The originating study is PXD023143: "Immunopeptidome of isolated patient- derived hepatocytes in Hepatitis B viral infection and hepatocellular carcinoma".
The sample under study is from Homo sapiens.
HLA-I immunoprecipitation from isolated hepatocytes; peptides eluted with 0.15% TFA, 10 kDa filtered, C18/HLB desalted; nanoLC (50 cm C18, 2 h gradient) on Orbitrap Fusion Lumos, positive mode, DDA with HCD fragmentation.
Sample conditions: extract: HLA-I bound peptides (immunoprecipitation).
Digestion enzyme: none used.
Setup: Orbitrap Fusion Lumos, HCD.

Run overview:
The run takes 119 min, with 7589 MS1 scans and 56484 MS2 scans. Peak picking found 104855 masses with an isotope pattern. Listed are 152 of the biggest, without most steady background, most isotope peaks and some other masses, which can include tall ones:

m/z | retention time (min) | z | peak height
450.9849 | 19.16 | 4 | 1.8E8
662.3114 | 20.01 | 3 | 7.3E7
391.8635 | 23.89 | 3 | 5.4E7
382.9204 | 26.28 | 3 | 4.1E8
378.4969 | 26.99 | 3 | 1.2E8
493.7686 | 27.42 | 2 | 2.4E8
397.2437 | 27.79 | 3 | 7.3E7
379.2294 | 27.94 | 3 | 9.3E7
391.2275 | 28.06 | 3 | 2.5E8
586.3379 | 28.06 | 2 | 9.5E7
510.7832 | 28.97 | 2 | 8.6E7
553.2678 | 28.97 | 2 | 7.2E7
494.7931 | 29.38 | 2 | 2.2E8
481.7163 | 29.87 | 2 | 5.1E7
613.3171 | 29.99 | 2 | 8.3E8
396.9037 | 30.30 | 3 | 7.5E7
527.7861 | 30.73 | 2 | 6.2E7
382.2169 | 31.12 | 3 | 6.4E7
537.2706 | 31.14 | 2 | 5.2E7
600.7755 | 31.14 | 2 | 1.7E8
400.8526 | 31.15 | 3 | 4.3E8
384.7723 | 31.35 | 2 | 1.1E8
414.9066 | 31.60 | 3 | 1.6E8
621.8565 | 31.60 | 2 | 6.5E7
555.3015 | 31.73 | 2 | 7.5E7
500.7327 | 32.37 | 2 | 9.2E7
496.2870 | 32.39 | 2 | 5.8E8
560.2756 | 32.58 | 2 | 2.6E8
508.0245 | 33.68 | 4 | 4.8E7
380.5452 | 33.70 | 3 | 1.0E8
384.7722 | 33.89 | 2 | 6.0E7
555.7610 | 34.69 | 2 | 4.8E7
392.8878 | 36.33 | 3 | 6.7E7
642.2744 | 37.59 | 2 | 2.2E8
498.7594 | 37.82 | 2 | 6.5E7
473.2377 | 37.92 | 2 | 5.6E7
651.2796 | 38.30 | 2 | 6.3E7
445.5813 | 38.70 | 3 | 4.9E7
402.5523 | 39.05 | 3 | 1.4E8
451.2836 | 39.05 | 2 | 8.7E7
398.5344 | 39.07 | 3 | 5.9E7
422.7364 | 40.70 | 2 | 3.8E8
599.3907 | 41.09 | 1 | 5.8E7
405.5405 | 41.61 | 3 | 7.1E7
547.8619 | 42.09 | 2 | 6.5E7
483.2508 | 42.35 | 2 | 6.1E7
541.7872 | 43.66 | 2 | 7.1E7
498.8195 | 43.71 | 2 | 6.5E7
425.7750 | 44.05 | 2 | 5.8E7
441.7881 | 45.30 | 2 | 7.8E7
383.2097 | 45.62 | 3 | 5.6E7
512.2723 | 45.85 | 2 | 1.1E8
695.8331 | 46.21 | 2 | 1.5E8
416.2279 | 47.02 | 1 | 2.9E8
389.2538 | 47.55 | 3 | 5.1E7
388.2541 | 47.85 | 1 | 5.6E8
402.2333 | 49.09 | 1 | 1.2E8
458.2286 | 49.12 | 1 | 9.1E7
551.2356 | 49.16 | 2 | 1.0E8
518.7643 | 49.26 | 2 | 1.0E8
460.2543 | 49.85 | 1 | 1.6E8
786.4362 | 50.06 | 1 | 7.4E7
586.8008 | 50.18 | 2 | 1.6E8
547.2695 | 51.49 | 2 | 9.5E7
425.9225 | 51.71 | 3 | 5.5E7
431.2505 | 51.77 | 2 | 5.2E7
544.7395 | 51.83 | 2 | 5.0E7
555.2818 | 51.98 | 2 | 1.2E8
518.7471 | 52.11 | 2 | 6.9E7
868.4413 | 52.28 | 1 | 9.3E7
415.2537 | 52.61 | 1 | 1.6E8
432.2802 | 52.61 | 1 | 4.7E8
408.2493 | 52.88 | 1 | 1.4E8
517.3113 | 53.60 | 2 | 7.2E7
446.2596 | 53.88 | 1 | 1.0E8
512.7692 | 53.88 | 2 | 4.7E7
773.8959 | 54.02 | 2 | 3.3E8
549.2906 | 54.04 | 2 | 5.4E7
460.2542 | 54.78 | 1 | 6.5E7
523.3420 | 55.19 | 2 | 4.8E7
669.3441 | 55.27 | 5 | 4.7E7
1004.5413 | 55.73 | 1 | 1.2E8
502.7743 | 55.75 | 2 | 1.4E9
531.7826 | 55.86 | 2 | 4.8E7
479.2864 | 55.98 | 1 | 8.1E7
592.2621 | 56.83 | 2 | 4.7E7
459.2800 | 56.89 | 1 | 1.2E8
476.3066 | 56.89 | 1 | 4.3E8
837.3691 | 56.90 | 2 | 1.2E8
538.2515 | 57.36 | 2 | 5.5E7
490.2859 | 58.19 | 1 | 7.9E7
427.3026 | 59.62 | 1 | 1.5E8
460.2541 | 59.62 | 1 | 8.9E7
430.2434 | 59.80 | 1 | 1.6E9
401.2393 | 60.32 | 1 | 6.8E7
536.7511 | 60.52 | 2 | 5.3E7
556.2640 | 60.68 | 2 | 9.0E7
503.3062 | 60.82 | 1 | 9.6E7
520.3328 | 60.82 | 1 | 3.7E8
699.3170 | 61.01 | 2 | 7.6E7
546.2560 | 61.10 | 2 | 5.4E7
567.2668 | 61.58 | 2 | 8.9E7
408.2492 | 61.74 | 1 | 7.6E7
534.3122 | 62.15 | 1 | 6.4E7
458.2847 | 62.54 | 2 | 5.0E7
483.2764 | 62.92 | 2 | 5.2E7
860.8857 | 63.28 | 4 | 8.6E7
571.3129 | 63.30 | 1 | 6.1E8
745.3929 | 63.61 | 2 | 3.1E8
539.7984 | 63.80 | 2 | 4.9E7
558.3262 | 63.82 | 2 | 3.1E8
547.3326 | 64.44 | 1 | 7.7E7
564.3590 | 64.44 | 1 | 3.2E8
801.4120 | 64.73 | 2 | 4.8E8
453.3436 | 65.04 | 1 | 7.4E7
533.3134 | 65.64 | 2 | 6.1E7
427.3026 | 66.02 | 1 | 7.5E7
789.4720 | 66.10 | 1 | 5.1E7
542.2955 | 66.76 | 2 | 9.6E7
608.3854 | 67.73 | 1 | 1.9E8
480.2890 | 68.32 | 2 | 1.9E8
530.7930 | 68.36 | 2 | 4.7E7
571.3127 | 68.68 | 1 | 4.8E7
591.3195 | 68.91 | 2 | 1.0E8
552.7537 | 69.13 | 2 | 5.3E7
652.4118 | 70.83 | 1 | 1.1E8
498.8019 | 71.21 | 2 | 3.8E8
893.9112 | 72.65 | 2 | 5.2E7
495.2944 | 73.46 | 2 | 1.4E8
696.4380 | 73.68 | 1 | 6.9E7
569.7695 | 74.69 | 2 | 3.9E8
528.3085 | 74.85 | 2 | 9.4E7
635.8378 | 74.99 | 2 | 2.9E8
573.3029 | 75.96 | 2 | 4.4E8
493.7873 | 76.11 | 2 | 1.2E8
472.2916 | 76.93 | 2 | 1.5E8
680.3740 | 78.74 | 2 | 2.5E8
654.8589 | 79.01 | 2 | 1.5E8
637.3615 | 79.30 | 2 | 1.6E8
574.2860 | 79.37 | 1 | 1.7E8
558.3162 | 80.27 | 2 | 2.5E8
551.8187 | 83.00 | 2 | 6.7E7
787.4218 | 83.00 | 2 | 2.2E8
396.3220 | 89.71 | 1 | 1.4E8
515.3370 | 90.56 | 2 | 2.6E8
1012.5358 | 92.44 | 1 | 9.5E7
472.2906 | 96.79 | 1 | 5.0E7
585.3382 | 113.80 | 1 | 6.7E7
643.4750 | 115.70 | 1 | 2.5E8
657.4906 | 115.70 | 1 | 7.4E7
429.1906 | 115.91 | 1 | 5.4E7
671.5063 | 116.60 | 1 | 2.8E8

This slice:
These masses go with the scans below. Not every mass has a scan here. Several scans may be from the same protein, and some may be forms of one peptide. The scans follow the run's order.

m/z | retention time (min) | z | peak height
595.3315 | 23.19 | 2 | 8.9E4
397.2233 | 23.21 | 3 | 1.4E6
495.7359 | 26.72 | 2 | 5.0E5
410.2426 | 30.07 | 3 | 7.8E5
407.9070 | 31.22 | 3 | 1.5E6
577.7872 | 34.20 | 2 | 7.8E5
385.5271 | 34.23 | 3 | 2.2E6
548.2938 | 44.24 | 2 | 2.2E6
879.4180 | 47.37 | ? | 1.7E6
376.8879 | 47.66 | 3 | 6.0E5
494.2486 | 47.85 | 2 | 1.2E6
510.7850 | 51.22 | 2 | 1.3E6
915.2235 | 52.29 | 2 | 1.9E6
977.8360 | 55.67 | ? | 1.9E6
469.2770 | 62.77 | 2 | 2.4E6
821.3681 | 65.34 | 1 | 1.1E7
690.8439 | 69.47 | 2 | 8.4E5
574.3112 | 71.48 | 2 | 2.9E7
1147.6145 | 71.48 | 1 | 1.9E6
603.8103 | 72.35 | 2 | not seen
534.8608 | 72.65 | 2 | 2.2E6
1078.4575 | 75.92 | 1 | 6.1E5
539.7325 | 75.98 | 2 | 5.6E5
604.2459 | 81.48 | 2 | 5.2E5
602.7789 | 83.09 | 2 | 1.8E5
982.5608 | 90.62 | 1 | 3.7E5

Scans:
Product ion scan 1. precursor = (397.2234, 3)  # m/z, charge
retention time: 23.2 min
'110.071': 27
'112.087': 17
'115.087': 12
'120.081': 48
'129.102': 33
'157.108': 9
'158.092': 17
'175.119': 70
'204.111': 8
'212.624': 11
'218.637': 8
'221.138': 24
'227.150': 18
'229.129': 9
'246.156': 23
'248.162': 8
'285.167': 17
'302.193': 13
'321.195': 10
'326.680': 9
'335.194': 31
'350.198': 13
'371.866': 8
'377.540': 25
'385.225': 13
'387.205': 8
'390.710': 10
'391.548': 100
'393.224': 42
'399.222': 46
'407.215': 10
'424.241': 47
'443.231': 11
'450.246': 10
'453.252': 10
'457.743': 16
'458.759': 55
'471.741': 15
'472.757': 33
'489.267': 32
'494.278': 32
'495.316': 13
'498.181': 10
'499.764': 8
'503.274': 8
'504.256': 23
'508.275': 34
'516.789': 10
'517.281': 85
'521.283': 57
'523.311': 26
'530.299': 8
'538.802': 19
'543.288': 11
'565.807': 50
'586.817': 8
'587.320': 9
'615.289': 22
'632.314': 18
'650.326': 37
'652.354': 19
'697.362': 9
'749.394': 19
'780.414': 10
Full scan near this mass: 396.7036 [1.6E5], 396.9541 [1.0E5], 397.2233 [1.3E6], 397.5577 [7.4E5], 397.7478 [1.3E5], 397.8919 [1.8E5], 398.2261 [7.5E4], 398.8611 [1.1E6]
Peak labels:
112.087	R-17 immonium
120.081	F immonium
157.108	y1-18
158.092	y1-17
175.119	y1
212.624	b3-17^2+
221.138	b3^2+
229.129	y2-17
246.156	y2
285.167	b2
326.680	b5-17^2+
335.194	b5^2+
390.710	b6-17^2+
391.548	p-17^3+
393.224	y3
399.222	b6^2+
424.241	b3-17
453.252	y7^2+
472.757	b7^2+
499.764	b8-17^2+
503.274	y4-18
504.256	y4-17
508.275	b8^2+
517.281	y8^2+
521.283	y4
523.311	b4-17
632.314	y5-18
650.326	y5
652.354	b5-17
749.394	y6
780.414	b6-17
Potential peptides:
- RQRVEQFAR - 99%
From: Serine hydroxymethyltransferase, mitochondrial (SHMT2, P34897)

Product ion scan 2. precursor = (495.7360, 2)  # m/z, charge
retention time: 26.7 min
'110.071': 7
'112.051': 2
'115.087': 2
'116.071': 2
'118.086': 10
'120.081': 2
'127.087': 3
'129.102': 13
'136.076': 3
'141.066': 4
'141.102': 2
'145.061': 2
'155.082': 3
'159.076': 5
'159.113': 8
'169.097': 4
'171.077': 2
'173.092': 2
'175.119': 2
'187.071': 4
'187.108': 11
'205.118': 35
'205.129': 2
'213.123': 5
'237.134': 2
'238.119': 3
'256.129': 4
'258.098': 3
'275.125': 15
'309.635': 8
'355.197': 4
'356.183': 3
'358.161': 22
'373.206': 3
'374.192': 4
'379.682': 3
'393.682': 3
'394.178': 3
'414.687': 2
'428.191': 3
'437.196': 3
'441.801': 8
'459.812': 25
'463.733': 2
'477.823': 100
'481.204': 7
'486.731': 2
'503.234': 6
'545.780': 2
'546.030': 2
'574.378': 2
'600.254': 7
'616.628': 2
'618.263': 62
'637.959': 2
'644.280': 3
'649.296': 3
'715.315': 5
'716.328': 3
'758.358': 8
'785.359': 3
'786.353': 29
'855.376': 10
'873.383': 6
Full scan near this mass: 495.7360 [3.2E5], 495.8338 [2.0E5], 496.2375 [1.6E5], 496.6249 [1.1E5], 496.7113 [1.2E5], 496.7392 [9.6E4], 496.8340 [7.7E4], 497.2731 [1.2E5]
Peak labels:
110.071	H immonium
118.086	y1
141.066	internal-AS-18
141.102	internal-PA-28
159.076	internal-AS
169.097	internal-PA
187.108	y2-18
205.118	y2
237.134	internal-HV
238.119	internal-PAS-18
256.129	internal-PAS
275.125	b2
309.635	b5^2+
355.197	y4-18
356.183	b3-18
358.161	b6^2+
373.206	y4
374.192	b3
393.682	b7^2+
428.191	b8-18^2+
437.196	b8^2+
481.204	internal-HVED
486.731	p-18^2+
503.234	b4
600.254	b5-18
618.263	b5
715.315	b6
758.358	a7
786.353	b7
855.376	b8-18
873.383	b8
Potential peptides:
- HHVEDPASV - 99%
From: Serine/threonine-protein kinase RIO2 (RIOK2, Q9BVS4)

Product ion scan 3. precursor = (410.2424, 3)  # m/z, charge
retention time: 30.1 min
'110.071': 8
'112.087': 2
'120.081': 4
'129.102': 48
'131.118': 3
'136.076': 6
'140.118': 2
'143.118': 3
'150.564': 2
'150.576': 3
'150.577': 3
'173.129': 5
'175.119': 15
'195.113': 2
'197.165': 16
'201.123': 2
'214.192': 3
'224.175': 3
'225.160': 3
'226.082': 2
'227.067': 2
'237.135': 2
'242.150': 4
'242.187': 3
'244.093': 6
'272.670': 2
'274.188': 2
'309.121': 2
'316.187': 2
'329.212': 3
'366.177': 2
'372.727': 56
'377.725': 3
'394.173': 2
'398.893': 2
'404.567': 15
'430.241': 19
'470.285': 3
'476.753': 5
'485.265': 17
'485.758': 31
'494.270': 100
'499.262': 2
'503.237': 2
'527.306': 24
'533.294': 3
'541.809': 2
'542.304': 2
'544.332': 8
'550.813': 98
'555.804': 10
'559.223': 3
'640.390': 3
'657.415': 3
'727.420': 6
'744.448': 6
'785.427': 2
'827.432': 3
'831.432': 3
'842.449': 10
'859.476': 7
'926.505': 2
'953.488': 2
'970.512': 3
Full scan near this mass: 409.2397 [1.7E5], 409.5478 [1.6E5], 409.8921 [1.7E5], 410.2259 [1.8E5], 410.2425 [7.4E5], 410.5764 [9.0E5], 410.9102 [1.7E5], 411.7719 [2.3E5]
Peak labels:
112.087	R-17 immonium
173.129	internal-SL-28
175.119	y1
201.123	internal-SL
214.192	a2
224.175	b2-18
225.160	b2-17
242.150	internal-IQ
242.187	b2
244.093	internal-QD
272.670	y5^2+
274.188	y2
329.212	y6^2+
372.727	y7^2+
404.567	p-17^3+
430.241	y8^2+
470.285	y4-17
485.758	y9-17^2+
494.270	y9^2+
527.306	y5-17
541.809	y10-18^2+
542.304	y10-17^2+
544.332	y5
550.813	y10^2+
640.390	y6-17
657.415	y6
727.420	y7-17
744.448	y7
842.449	y8-17
859.476	y8
970.512	y9-17
Potential peptides:
- KIQDSLGGRVR - 99%
From: Long-chain-fatty-acid--CoA ligase 5 (ACSL5, Q9ULC5)

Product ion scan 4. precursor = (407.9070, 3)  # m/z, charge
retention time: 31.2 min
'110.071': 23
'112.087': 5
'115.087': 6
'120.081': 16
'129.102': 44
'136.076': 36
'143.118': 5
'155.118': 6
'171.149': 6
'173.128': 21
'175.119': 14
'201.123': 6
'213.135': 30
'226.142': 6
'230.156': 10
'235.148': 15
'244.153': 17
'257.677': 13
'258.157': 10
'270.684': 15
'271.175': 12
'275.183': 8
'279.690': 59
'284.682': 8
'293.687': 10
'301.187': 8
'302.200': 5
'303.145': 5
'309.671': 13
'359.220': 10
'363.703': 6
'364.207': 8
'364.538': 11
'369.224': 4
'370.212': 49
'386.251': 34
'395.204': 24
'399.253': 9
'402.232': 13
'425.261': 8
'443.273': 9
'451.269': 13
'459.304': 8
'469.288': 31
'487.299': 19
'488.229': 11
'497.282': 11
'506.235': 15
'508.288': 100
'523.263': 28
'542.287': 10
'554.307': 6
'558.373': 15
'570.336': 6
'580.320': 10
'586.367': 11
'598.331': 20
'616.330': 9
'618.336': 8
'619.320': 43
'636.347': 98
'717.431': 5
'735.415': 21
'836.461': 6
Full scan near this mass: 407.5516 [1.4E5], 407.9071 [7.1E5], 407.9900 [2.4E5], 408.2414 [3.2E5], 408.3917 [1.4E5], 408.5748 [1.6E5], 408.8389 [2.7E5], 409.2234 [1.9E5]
Peak labels:
112.087	R-17 immonium
136.076	Y immonium
173.128	internal-TV-28
201.123	internal-TV
235.148	b4-18^2+
244.153	b4^2+
258.157	b2
271.175	y2-17
284.682	b5-18^2+
293.687	b5^2+
369.224	b3-17
386.251	b3
402.232	p-17^3+
451.269	y3
459.304	a4
469.288	b4-18
487.299	b4
508.288	y4
558.373	a5
586.367	b5
619.320	y5-17
636.347	y5
735.415	y6
836.461	y7
Potential peptides:
- RTKTVQGYRL - 99%
From: Serine/threonine-protein kinase RIO2 (RIOK2, Q9BVS4)

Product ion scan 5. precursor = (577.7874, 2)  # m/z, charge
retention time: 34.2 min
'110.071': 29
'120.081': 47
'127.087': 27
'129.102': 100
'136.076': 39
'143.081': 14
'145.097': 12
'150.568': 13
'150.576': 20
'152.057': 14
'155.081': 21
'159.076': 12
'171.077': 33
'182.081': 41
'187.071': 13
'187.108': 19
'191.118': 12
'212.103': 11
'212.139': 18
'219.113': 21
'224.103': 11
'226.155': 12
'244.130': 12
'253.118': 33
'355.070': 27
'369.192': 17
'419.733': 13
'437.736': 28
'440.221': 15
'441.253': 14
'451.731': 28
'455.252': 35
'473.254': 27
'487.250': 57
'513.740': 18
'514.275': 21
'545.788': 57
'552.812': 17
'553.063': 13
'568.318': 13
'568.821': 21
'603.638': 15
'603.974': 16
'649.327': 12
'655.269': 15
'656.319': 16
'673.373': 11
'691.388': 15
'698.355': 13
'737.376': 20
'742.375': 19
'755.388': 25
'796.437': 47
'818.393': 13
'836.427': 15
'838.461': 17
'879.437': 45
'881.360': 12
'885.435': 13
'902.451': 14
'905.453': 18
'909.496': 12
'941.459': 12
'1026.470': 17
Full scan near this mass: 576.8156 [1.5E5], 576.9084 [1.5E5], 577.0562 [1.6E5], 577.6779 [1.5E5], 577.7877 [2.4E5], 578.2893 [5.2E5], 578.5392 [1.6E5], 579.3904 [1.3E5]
Peak labels:
110.071	H immonium
120.081	F immonium
136.076	Y immonium
182.081	y1
212.139	b2-64
253.118	y2
369.192	b6-18^2+
440.221	y7^2+
451.731	b7^2+
487.250	b8^2+
513.740	y8^2+
545.788	p-64^2+
656.319	b5
691.388	b6-64
737.376	b6-18
742.375	y6
755.388	b6
838.461	b7-64
879.437	y7
885.435	b7-17
902.451	b7
909.496	b8-64
1026.470	y8
Potential peptides:
- KM(ox)HDKVFAY - 99%
From: Low density lipoprotein receptor adapter protein 1 (LDLRAP1, Q5SW96)

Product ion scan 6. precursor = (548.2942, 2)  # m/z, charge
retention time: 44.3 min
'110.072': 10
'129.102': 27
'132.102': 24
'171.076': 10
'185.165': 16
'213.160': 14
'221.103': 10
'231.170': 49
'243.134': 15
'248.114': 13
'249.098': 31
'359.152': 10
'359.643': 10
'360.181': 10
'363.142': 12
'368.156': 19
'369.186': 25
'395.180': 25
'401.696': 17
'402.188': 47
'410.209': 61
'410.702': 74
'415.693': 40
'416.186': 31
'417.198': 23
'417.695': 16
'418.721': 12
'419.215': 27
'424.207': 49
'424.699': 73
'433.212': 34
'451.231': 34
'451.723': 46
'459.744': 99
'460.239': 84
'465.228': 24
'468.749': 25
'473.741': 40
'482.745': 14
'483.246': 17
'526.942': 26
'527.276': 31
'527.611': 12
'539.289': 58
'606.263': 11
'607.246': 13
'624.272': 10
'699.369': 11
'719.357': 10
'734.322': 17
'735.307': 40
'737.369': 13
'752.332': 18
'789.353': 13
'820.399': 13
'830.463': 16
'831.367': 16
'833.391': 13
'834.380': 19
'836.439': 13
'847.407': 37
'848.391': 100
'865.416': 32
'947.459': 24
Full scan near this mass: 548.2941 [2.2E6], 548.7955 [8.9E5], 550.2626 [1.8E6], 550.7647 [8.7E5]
Peak labels:
110.072	H immonium
132.102	y1
213.160	y2-18
231.170	y2
248.114	b2-18
249.098	b2-17
363.142	b3-18
368.156	b6-17^2+
424.207	b7-18^2+
424.699	b7-17^2+
433.212	b7^2+
473.741	b8-18^2+
482.745	b8^2+
483.246	b8^2+ isotope
539.289	p-18^2+
606.263	b5-18
607.246	b5-17
624.272	b5
734.322	b6-18
735.307	b6-17
752.332	b6
830.463	y7
847.407	b7-18
848.391	b7-17
865.416	b7
947.459	b8-17
Potential peptides:
- QHDKDQLVL - 99%
From: Liprin-alpha-1 (PPFIA1, Q13136)

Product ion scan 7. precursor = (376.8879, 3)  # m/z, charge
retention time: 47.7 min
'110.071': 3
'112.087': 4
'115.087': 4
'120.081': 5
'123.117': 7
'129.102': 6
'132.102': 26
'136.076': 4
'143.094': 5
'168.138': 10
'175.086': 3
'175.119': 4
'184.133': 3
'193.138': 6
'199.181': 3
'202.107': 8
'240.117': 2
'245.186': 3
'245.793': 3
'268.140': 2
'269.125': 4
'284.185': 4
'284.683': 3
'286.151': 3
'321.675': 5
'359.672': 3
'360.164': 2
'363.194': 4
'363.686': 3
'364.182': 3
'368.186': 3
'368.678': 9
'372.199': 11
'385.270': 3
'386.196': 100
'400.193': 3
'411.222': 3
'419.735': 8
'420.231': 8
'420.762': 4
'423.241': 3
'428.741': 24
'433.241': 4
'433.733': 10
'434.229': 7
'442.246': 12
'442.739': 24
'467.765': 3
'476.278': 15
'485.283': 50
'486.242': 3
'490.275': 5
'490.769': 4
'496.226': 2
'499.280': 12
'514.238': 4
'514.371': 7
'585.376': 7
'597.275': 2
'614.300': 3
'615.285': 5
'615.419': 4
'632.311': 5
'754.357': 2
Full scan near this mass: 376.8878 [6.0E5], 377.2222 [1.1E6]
Peak labels:
112.087	R-17 immonium
132.102	y1
245.186	y2
268.140	b2-18
269.125	b2-17
286.151	b2
372.199	a3
386.196	b6^2+
400.193	b3
433.733	b7-18^2+
434.229	b7-17^2+
442.739	b7^2+
485.283	internal-NTRL
486.242	a4
490.275	b8-18^2+
490.769	b8-17^2+
496.226	b4-18
499.280	b8^2+
514.238	b4
514.371	y4
597.275	b5-18
615.285	b5
615.419	y5
754.357	b6-17
Potential peptides:
- ERNNTRLLL - 99%
From: Liprin-alpha-1 (PPFIA1, Q13136) (or a close relative)

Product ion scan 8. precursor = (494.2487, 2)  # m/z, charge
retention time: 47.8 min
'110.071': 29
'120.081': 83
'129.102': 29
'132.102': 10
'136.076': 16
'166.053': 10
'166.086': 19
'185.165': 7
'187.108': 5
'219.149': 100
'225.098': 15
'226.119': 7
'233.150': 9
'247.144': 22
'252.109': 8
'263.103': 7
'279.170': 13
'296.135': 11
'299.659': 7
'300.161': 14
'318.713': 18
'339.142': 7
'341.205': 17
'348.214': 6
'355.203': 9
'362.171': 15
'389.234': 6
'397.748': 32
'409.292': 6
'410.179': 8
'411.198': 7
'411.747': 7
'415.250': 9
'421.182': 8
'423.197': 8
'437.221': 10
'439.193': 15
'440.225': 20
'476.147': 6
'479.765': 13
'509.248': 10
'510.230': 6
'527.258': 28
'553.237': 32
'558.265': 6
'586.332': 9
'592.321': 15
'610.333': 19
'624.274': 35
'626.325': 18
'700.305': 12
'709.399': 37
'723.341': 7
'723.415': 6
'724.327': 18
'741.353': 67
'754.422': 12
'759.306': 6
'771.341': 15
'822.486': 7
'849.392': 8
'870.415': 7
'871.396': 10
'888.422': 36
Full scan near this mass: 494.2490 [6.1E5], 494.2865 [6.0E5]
Peak labels:
110.071	H immonium
120.081	F immonium
187.108	internal-VS
219.149	a2
225.098	internal-SH
247.144	b2
252.109	internal-HN
263.103	internal-FD
339.142	internal-SHN
362.171	b3
410.179	internal-SHNA
423.197	y4-17
439.193	internal-DVSH
440.225	y4
509.248	y5-18
510.230	y5-17
527.258	y5
626.325	y6
723.341	y7-18
724.327	y7-17
741.353	y7
870.415	b8
871.396	y8-17
888.422	y8
Potential peptides:
- VFDVSHNAV - 99%
From: Protein transport protein Sec24A (SEC24A, O95486)
Apparently also in the isolation window: SAHSKVVIF (2+, m/z 494.28): y1 166.086, y2 279.170, b3 296.135, b6 610.333, b7 709.399, b8 822.486

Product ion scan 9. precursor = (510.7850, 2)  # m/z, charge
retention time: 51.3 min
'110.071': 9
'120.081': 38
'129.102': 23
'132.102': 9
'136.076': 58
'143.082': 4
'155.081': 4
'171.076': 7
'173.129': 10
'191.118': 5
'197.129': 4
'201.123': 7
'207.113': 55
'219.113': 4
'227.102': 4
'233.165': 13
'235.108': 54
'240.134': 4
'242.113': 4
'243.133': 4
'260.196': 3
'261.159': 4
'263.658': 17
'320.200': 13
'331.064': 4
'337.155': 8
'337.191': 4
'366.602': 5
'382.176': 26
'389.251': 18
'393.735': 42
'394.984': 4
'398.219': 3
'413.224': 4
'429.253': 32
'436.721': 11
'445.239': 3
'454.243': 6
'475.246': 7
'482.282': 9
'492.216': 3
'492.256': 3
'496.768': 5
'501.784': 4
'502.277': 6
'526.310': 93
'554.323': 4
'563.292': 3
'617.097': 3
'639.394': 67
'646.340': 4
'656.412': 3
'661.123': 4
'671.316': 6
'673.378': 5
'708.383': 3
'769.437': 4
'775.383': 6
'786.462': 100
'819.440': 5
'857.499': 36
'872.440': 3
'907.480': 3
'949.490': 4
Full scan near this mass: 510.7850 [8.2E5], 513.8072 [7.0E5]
Peak labels:
110.071	H immonium
120.081	F immonium
132.102	y1
136.076	Y immonium
191.118	internal-AF-28
207.113	a2
219.113	internal-AF
233.165	internal-FL-28
235.108	b2
261.159	internal-FL
263.658	y4^2+
320.200	y5^2+
382.176	b3
389.251	y3
393.735	y6^2+
398.219	internal-FLH
429.253	y7^2+
436.721	b7-17^2+
445.239	b7^2+
501.784	p-18^2+
502.277	p-17^2+
526.310	y4
554.323	internal-FLHR
639.394	y5
769.437	y6-17
786.462	y6
857.499	y7
872.440	b7-17
Potential peptides:
- YAFLHRTL - 99%
From: DNA dC->dU-editing enzyme APOBEC-3F (APOBEC3F, Q8IUX4) (or a close relative)

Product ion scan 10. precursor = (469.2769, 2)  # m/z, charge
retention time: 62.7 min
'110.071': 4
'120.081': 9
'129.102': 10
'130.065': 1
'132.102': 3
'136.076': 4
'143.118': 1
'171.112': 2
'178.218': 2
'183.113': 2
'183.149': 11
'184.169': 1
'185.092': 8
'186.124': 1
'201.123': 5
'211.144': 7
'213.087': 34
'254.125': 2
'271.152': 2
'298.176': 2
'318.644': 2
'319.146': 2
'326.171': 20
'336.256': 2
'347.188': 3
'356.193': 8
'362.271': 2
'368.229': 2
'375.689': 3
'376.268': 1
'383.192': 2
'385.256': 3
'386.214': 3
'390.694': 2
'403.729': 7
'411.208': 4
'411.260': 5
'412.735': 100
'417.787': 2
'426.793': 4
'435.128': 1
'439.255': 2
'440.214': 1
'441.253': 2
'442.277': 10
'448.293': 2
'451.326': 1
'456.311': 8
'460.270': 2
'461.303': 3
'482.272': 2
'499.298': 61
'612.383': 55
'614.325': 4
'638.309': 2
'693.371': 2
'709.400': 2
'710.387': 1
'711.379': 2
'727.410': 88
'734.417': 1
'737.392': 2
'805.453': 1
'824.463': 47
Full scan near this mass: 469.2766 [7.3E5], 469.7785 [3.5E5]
Peak labels:
132.102	y1
143.118	internal-LG-28
171.112	internal-LG
183.149	a2
185.092	internal-PD-28
211.144	b2
213.087	internal-PD
298.176	a3
326.171	b3
368.229	y3-17
383.192	internal-PDLG
385.256	y3
403.729	b8^2+
411.260	a4
412.735	y8^2+
439.255	b4
440.214	internal-PDLGG
442.277	y4
460.270	p-18^2+
482.272	y5-17
499.298	y5
612.383	y6
709.400	y7-18
710.387	y7-17
727.410	y7
824.463	y8
Potential peptides:
- LPDLGGPRL - 99%
From: KN motif and ankyrin repeat domain-containing protein 3 (KANK3, Q6NY19)

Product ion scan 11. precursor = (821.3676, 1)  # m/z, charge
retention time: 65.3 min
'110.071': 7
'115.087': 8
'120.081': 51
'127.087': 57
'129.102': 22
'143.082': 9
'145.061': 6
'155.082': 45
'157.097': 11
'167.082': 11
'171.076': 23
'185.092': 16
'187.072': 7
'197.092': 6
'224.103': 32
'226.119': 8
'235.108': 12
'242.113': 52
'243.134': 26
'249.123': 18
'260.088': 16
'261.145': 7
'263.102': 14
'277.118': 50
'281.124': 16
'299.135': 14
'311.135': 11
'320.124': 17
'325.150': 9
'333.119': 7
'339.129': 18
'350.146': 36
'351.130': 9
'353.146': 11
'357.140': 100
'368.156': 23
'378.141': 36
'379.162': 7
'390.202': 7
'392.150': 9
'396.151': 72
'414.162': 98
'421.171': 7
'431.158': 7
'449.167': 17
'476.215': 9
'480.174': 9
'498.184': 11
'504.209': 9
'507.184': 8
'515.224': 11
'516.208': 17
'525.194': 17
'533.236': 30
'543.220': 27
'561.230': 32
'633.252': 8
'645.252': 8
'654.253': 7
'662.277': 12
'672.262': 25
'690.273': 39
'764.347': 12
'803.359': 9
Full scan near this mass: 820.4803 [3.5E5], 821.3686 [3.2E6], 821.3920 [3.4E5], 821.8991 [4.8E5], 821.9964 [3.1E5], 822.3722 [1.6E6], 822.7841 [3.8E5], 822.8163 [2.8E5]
Peak labels:
120.081	F immonium
127.087	a2
145.061	internal-SG
155.082	b2
157.097	internal-PS-28
167.082	internal-PS-18
185.092	internal-PS
235.108	internal-DF-28
242.113	b3
243.134	y2-18
249.123	internal-FE-28
260.088	internal-SGD
261.145	y2
263.102	internal-DF
277.118	internal-FE
281.124	b4-18
299.135	b4
320.124	internal-GDF
357.140	internal-PSGD
390.202	y3-18
396.151	b5-18
414.162	b5
449.167	internal-GDFE
504.209	internal-PSGDF
533.236	a6
543.220	b6-18
561.230	b6
633.252	internal-PSGDFE
662.277	a7
672.262	b7-18
690.273	b7
764.347	y7
803.359	p-18
Potential peptides:
- GPSGDFEL - 99%
From: Syndecan-3 (SDC3, O75056)

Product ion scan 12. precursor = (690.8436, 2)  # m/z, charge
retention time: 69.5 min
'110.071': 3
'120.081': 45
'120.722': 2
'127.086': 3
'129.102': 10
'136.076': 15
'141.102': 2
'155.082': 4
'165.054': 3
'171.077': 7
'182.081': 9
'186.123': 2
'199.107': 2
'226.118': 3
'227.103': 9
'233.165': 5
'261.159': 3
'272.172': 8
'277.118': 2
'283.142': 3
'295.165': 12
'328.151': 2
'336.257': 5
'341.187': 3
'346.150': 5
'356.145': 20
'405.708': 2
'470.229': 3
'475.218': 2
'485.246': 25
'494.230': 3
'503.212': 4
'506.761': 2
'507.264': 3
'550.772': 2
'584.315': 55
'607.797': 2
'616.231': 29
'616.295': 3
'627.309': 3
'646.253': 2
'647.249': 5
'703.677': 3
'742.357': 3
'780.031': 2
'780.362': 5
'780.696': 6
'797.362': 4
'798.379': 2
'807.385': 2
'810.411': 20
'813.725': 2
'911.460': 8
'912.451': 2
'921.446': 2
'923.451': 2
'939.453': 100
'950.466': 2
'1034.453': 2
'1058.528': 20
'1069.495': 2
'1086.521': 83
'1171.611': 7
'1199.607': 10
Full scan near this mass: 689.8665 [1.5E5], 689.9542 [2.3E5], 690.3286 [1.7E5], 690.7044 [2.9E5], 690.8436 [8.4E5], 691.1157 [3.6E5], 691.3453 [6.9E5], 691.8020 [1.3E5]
Peak labels:
120.081	F immonium
136.076	Y immonium
182.081	y1
199.107	internal-PE-28
227.103	internal-PE
233.165	internal-FL-28
261.159	internal-FL
277.118	internal-EF
295.165	y2
341.187	b6^2+
356.145	internal-PEE
405.708	b7^2+
470.229	b8^2+
485.246	b4
503.212	internal-PEEF
584.315	b5
616.295	internal-PEEFL
810.411	b7
911.460	a8
921.446	b8-18
939.453	b8
1058.528	a9
1069.495	b9-17
1086.521	b9
1171.611	a10
1199.607	b10
Potential peptides:
- RVNDVPEEFLY - 98%
From: Protein transport protein Sec24A (SEC24A, O95486)

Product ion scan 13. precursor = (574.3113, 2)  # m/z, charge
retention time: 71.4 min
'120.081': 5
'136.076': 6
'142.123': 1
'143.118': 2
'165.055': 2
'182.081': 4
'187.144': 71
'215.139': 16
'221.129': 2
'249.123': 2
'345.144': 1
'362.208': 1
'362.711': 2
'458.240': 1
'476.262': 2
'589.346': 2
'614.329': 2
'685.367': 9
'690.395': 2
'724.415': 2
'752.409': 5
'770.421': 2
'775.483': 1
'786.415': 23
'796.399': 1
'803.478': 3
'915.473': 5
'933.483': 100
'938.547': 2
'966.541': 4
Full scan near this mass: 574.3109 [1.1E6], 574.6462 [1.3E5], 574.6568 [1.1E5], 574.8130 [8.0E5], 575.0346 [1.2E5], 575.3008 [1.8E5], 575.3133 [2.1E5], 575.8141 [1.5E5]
Peak labels:
120.081	F immonium
136.076	Y immonium
182.081	y1
187.144	a2
215.139	b2
221.129	internal-FT-28
249.123	internal-FT
345.144	y2
362.208	b3
458.240	y7-18^2+
476.262	internal-FTAR
614.329	y4
685.367	y5
690.395	b6
775.483	a7
786.415	y6
803.478	b7
915.473	y7-18
933.483	y7
938.547	a8
966.541	b8
Potential peptides:
- TIFTARLYY - 99%
From: DNA dC->dU-editing enzyme APOBEC-3F (APOBEC3F, Q8IUX4) (or a close relative)

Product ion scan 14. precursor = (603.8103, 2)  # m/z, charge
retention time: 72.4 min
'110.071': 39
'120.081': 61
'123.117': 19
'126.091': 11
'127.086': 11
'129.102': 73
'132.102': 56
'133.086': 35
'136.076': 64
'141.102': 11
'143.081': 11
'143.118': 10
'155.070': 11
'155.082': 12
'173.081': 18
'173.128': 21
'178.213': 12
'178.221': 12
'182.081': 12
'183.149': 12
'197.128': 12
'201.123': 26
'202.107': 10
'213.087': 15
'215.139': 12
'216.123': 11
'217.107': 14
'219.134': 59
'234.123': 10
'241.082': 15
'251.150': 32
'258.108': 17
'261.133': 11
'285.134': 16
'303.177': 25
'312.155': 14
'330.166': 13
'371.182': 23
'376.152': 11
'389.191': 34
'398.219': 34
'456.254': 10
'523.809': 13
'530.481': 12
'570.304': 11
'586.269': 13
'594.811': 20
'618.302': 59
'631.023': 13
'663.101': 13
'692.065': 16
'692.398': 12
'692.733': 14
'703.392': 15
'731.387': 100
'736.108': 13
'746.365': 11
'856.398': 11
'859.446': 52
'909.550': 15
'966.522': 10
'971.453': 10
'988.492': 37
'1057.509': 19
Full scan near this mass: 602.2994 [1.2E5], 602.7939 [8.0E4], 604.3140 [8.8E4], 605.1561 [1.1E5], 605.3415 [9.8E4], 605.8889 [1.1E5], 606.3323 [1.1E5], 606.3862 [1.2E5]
Peak labels:
110.071	H immonium
120.081	F immonium
132.102	y1
136.076	Y immonium
201.123	y2-18
219.134	y2
251.150	b2
258.108	internal-QE
285.134	internal-HF
330.166	y3-18
398.219	b3
594.811	p-18^2+
618.302	b5
703.392	a6
731.387	b6
859.446	b7
971.453	b8-17
988.492	b8
1057.509	b9-18
Potential peptides:
- IHFYGLQESL - 98%
From: Protein transport protein Sec24A (SEC24A, O95486)

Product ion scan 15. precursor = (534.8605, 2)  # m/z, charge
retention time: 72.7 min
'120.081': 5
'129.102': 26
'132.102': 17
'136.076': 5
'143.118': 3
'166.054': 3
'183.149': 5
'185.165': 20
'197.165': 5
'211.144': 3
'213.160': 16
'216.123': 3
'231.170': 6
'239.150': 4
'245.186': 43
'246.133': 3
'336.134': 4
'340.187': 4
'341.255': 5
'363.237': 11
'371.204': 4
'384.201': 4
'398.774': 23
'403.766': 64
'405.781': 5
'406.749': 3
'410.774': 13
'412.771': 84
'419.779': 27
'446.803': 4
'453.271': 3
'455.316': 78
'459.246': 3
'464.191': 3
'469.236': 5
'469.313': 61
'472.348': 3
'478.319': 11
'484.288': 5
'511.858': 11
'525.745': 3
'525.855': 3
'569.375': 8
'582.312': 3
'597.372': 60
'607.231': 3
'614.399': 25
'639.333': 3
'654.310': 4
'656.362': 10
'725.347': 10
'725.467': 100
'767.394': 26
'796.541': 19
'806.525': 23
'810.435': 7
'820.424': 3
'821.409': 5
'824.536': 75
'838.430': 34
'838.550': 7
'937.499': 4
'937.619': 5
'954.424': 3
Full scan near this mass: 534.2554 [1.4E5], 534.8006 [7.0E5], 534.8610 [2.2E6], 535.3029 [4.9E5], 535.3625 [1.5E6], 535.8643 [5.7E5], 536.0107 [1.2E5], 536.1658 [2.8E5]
Peak labels:
132.102	y1
185.165	internal-VI-28
213.160	internal-VI
239.150	b2-17
245.186	y2
341.255	internal-LKV
363.237	b6^2+
371.204	b3
403.766	b7-18^2+
412.771	b7^2+
469.313	b8^2+
472.348	y4
484.288	b4
525.855	p-18^2+
569.375	a5
597.372	b5
725.467	b6
796.541	a7
806.525	b7-18
824.536	b7
937.619	b8
Potential peptides:
- VRDLLKVIL - 99%
From: Mediator of RNA polymerase II transcription subunit 23 (MED23, Q9ULK4)

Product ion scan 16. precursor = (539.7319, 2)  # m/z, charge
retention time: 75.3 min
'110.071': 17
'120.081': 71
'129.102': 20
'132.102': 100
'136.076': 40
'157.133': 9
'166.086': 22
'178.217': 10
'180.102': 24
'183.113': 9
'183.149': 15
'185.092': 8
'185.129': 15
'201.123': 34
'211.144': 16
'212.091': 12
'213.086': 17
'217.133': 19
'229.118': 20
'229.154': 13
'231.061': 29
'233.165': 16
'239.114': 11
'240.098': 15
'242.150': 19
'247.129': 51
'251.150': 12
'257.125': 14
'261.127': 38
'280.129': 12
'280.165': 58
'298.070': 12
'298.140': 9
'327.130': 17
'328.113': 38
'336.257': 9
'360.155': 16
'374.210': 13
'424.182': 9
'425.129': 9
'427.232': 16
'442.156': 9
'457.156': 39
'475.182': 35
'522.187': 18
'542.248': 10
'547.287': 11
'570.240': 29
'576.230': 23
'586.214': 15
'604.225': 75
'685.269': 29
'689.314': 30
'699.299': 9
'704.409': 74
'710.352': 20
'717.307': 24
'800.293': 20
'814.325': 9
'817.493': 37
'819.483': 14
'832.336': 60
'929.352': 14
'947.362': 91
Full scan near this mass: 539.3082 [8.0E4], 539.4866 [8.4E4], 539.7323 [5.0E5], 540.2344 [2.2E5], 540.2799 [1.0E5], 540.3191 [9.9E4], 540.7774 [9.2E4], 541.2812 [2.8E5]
Peak labels:
120.081	F immonium
132.102	y1
217.133	a2
229.118	y2-18
247.129	y2
328.113	internal-PDD
360.155	b3
457.156	internal-PDDE
475.182	b4
570.240	internal-PDDEL
576.230	a5
586.214	b5-18
604.225	b5
685.269	internal-PDDELD
689.314	a6
699.299	b6-18
717.307	b6
814.325	b7-18
832.336	b7
929.352	b8-18
947.362	b8
Potential peptides:
- FPDDELDDL - 90%
- PFDDELDDL - 5%
The peaks leave doubt about the order of one residue pair.
From: Syndecan-3 (SDC3, O75056)

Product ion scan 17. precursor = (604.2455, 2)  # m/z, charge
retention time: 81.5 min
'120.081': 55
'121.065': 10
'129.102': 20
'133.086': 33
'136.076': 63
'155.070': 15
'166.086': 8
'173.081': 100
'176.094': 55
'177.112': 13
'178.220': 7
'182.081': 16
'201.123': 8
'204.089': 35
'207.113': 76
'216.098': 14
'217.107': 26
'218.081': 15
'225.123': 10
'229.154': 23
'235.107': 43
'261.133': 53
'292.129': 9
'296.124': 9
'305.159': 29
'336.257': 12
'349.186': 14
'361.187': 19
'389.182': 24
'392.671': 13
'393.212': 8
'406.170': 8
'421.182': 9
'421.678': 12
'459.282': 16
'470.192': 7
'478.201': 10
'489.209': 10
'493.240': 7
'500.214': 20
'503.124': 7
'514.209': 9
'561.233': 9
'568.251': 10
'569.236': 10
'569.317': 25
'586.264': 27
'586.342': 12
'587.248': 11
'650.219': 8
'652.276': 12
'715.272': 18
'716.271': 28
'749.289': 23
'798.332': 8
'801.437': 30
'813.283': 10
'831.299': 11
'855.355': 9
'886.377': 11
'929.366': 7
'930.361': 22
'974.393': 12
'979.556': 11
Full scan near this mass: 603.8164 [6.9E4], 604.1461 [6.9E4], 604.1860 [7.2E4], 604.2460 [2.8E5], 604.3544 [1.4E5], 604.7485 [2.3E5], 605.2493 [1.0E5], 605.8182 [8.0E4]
Peak labels: no assignments
Potential peptides: unassigned

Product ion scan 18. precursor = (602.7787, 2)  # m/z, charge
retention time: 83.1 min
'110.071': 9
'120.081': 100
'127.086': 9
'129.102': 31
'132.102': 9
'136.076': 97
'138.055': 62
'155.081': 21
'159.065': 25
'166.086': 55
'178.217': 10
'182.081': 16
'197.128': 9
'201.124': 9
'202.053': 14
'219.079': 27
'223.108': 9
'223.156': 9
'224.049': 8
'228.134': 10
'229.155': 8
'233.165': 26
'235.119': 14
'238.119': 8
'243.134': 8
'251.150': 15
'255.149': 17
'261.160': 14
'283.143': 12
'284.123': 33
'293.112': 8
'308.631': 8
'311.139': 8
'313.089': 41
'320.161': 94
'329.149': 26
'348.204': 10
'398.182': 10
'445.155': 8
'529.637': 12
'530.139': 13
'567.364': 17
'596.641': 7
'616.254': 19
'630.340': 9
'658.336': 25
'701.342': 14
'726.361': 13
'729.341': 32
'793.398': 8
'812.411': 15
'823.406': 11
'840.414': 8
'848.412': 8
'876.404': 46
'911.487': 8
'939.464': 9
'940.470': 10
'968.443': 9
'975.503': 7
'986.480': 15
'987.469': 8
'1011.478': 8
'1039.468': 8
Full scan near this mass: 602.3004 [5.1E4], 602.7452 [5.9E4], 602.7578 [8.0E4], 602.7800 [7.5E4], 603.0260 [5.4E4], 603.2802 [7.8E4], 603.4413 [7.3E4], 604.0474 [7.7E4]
Peak labels:
110.071	H immonium
120.081	F immonium
136.076	Y immonium
155.081	b2-64
166.086	y1
219.079	b2
308.631	b5^2+
311.139	y2-18
329.149	y2
348.204	internal-PHI
398.182	internal-YPH
616.254	b5
658.336	internal-PHIFY
701.342	a6
726.361	y5
729.341	b6
812.411	b7-64
823.406	y6
848.412	a7
876.404	b7
986.480	y7
1011.478	a8
1039.468	b8
Potential peptides:
- AM(ox)YPHIFYF - 99%
From: DNA dC->dU-editing enzyme APOBEC-3F (APOBEC3F, Q8IUX4) (or a close relative)

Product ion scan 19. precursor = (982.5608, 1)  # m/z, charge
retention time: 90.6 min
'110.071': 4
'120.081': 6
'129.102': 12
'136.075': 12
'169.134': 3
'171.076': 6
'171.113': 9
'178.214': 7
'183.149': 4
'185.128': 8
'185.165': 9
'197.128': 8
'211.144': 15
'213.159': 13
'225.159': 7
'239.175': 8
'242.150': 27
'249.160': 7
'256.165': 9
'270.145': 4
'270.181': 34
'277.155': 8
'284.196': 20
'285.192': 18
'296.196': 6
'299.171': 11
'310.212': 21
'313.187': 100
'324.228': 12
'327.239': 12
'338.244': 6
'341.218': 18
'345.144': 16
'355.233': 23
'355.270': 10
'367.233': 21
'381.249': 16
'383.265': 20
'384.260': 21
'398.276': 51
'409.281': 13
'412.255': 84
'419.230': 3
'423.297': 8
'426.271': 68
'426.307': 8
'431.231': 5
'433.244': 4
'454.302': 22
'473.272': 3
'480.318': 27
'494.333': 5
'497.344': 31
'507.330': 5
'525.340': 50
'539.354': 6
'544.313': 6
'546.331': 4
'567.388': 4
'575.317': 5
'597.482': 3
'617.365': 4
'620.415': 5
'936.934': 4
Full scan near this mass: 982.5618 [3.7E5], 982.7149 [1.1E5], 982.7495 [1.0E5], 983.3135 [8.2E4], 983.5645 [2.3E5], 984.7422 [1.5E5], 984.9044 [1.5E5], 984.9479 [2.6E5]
Peak labels:
136.075	Y immonium
242.150	internal-AIG
256.165	b3
270.181	internal-GLV
284.196	internal-IGL
285.192	a4
313.187	b4
345.144	y2
355.233	internal-AIGL
383.265	internal-IGLV
398.276	a5
426.271	b5
497.344	a6
507.330	b6-18
525.340	b6
620.415	b7-18
Potential peptides:
- AAIGLVIYY - 90%
From: Translocon-associated protein subunit delta (SSR4, P51571)

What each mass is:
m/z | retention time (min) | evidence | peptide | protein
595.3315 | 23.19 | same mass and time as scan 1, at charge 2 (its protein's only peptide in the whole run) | RQRVEQFAR | SHMT2 (rests on one peptide)
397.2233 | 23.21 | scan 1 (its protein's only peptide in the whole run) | RQRVEQFAR | SHMT2 (rests on one peptide)
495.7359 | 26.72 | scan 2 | HHVEDPASV | RIOK2
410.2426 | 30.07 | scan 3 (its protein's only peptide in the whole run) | KIQDSLGGRVR | ACSL5 (rests on one peptide)
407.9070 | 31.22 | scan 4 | RTKTVQGYRL | RIOK2
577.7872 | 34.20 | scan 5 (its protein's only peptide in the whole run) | KM(ox)HDKVFAY | LDLRAP1 (rests on one peptide)
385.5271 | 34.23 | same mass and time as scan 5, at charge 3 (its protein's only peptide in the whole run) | KM(ox)HDKVFAY | LDLRAP1 (rests on one peptide)
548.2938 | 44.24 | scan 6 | QHDKDQLVL | PPFIA1
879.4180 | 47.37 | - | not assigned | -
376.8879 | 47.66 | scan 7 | ERNNTRLLL | PPFIA1 (or a close relative)
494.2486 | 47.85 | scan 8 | VFDVSHNAV | SEC24A
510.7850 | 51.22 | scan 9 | YAFLHRTL | APOBEC3F (or a close relative)
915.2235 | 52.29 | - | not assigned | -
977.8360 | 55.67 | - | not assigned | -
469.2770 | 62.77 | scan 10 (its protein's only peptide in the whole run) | LPDLGGPRL | KANK3 (rests on one peptide)
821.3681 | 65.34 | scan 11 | GPSGDFEL | SDC3
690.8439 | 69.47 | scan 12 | RVNDVPEEFLY | SEC24A
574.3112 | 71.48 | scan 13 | TIFTARLYY | APOBEC3F (or a close relative)
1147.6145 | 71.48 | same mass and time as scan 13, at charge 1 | TIFTARLYY | APOBEC3F (or a close relative)
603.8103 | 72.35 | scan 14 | IHFYGLQESL | SEC24A
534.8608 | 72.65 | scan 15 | VRDLLKVIL | MED23
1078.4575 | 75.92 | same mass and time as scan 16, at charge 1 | FPDDELDDL | SDC3
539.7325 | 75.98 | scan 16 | FPDDELDDL | SDC3
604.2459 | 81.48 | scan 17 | not assigned | -
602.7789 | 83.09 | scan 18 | AM(ox)YPHIFYF | APOBEC3F (or a close relative)
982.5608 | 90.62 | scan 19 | AAIGLVIYY | SSR4

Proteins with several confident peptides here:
- Scans 2 and 4: 2 peptides of Serine/threonine-protein kinase RIO2 (RIOK2, Q9BVS4). These scans cover residues 66-75 and 200-208 of its 552 residues.
- Scans 6 and 7: 2 peptides of Liprin-alpha-1 (PPFIA1, Q13136). These scans cover residues 117-125 and 494-502 of its 1202 residues. 1 of the peptides could also come from a close relative.
- Scans 8, 12 and 14: 3 peptides of Protein transport protein Sec24A (SEC24A, O95486). These scans cover residues 457-467, 509-517 and 553-562 of its 1093 residues.
- Scans 9, 13 and 18: 3 peptides of DNA dC->dU-editing enzyme APOBEC-3F (APOBEC3F, Q8IUX4). These scans cover residues 177-184, 194-202 and 300-308 of its 373 residues. Each could also come from a close relative.
- Scans 11 and 16: 2 peptides of Syndecan-3 (SDC3, O75056). These scans cover residues 70-78 and 312-319 of its 442 residues.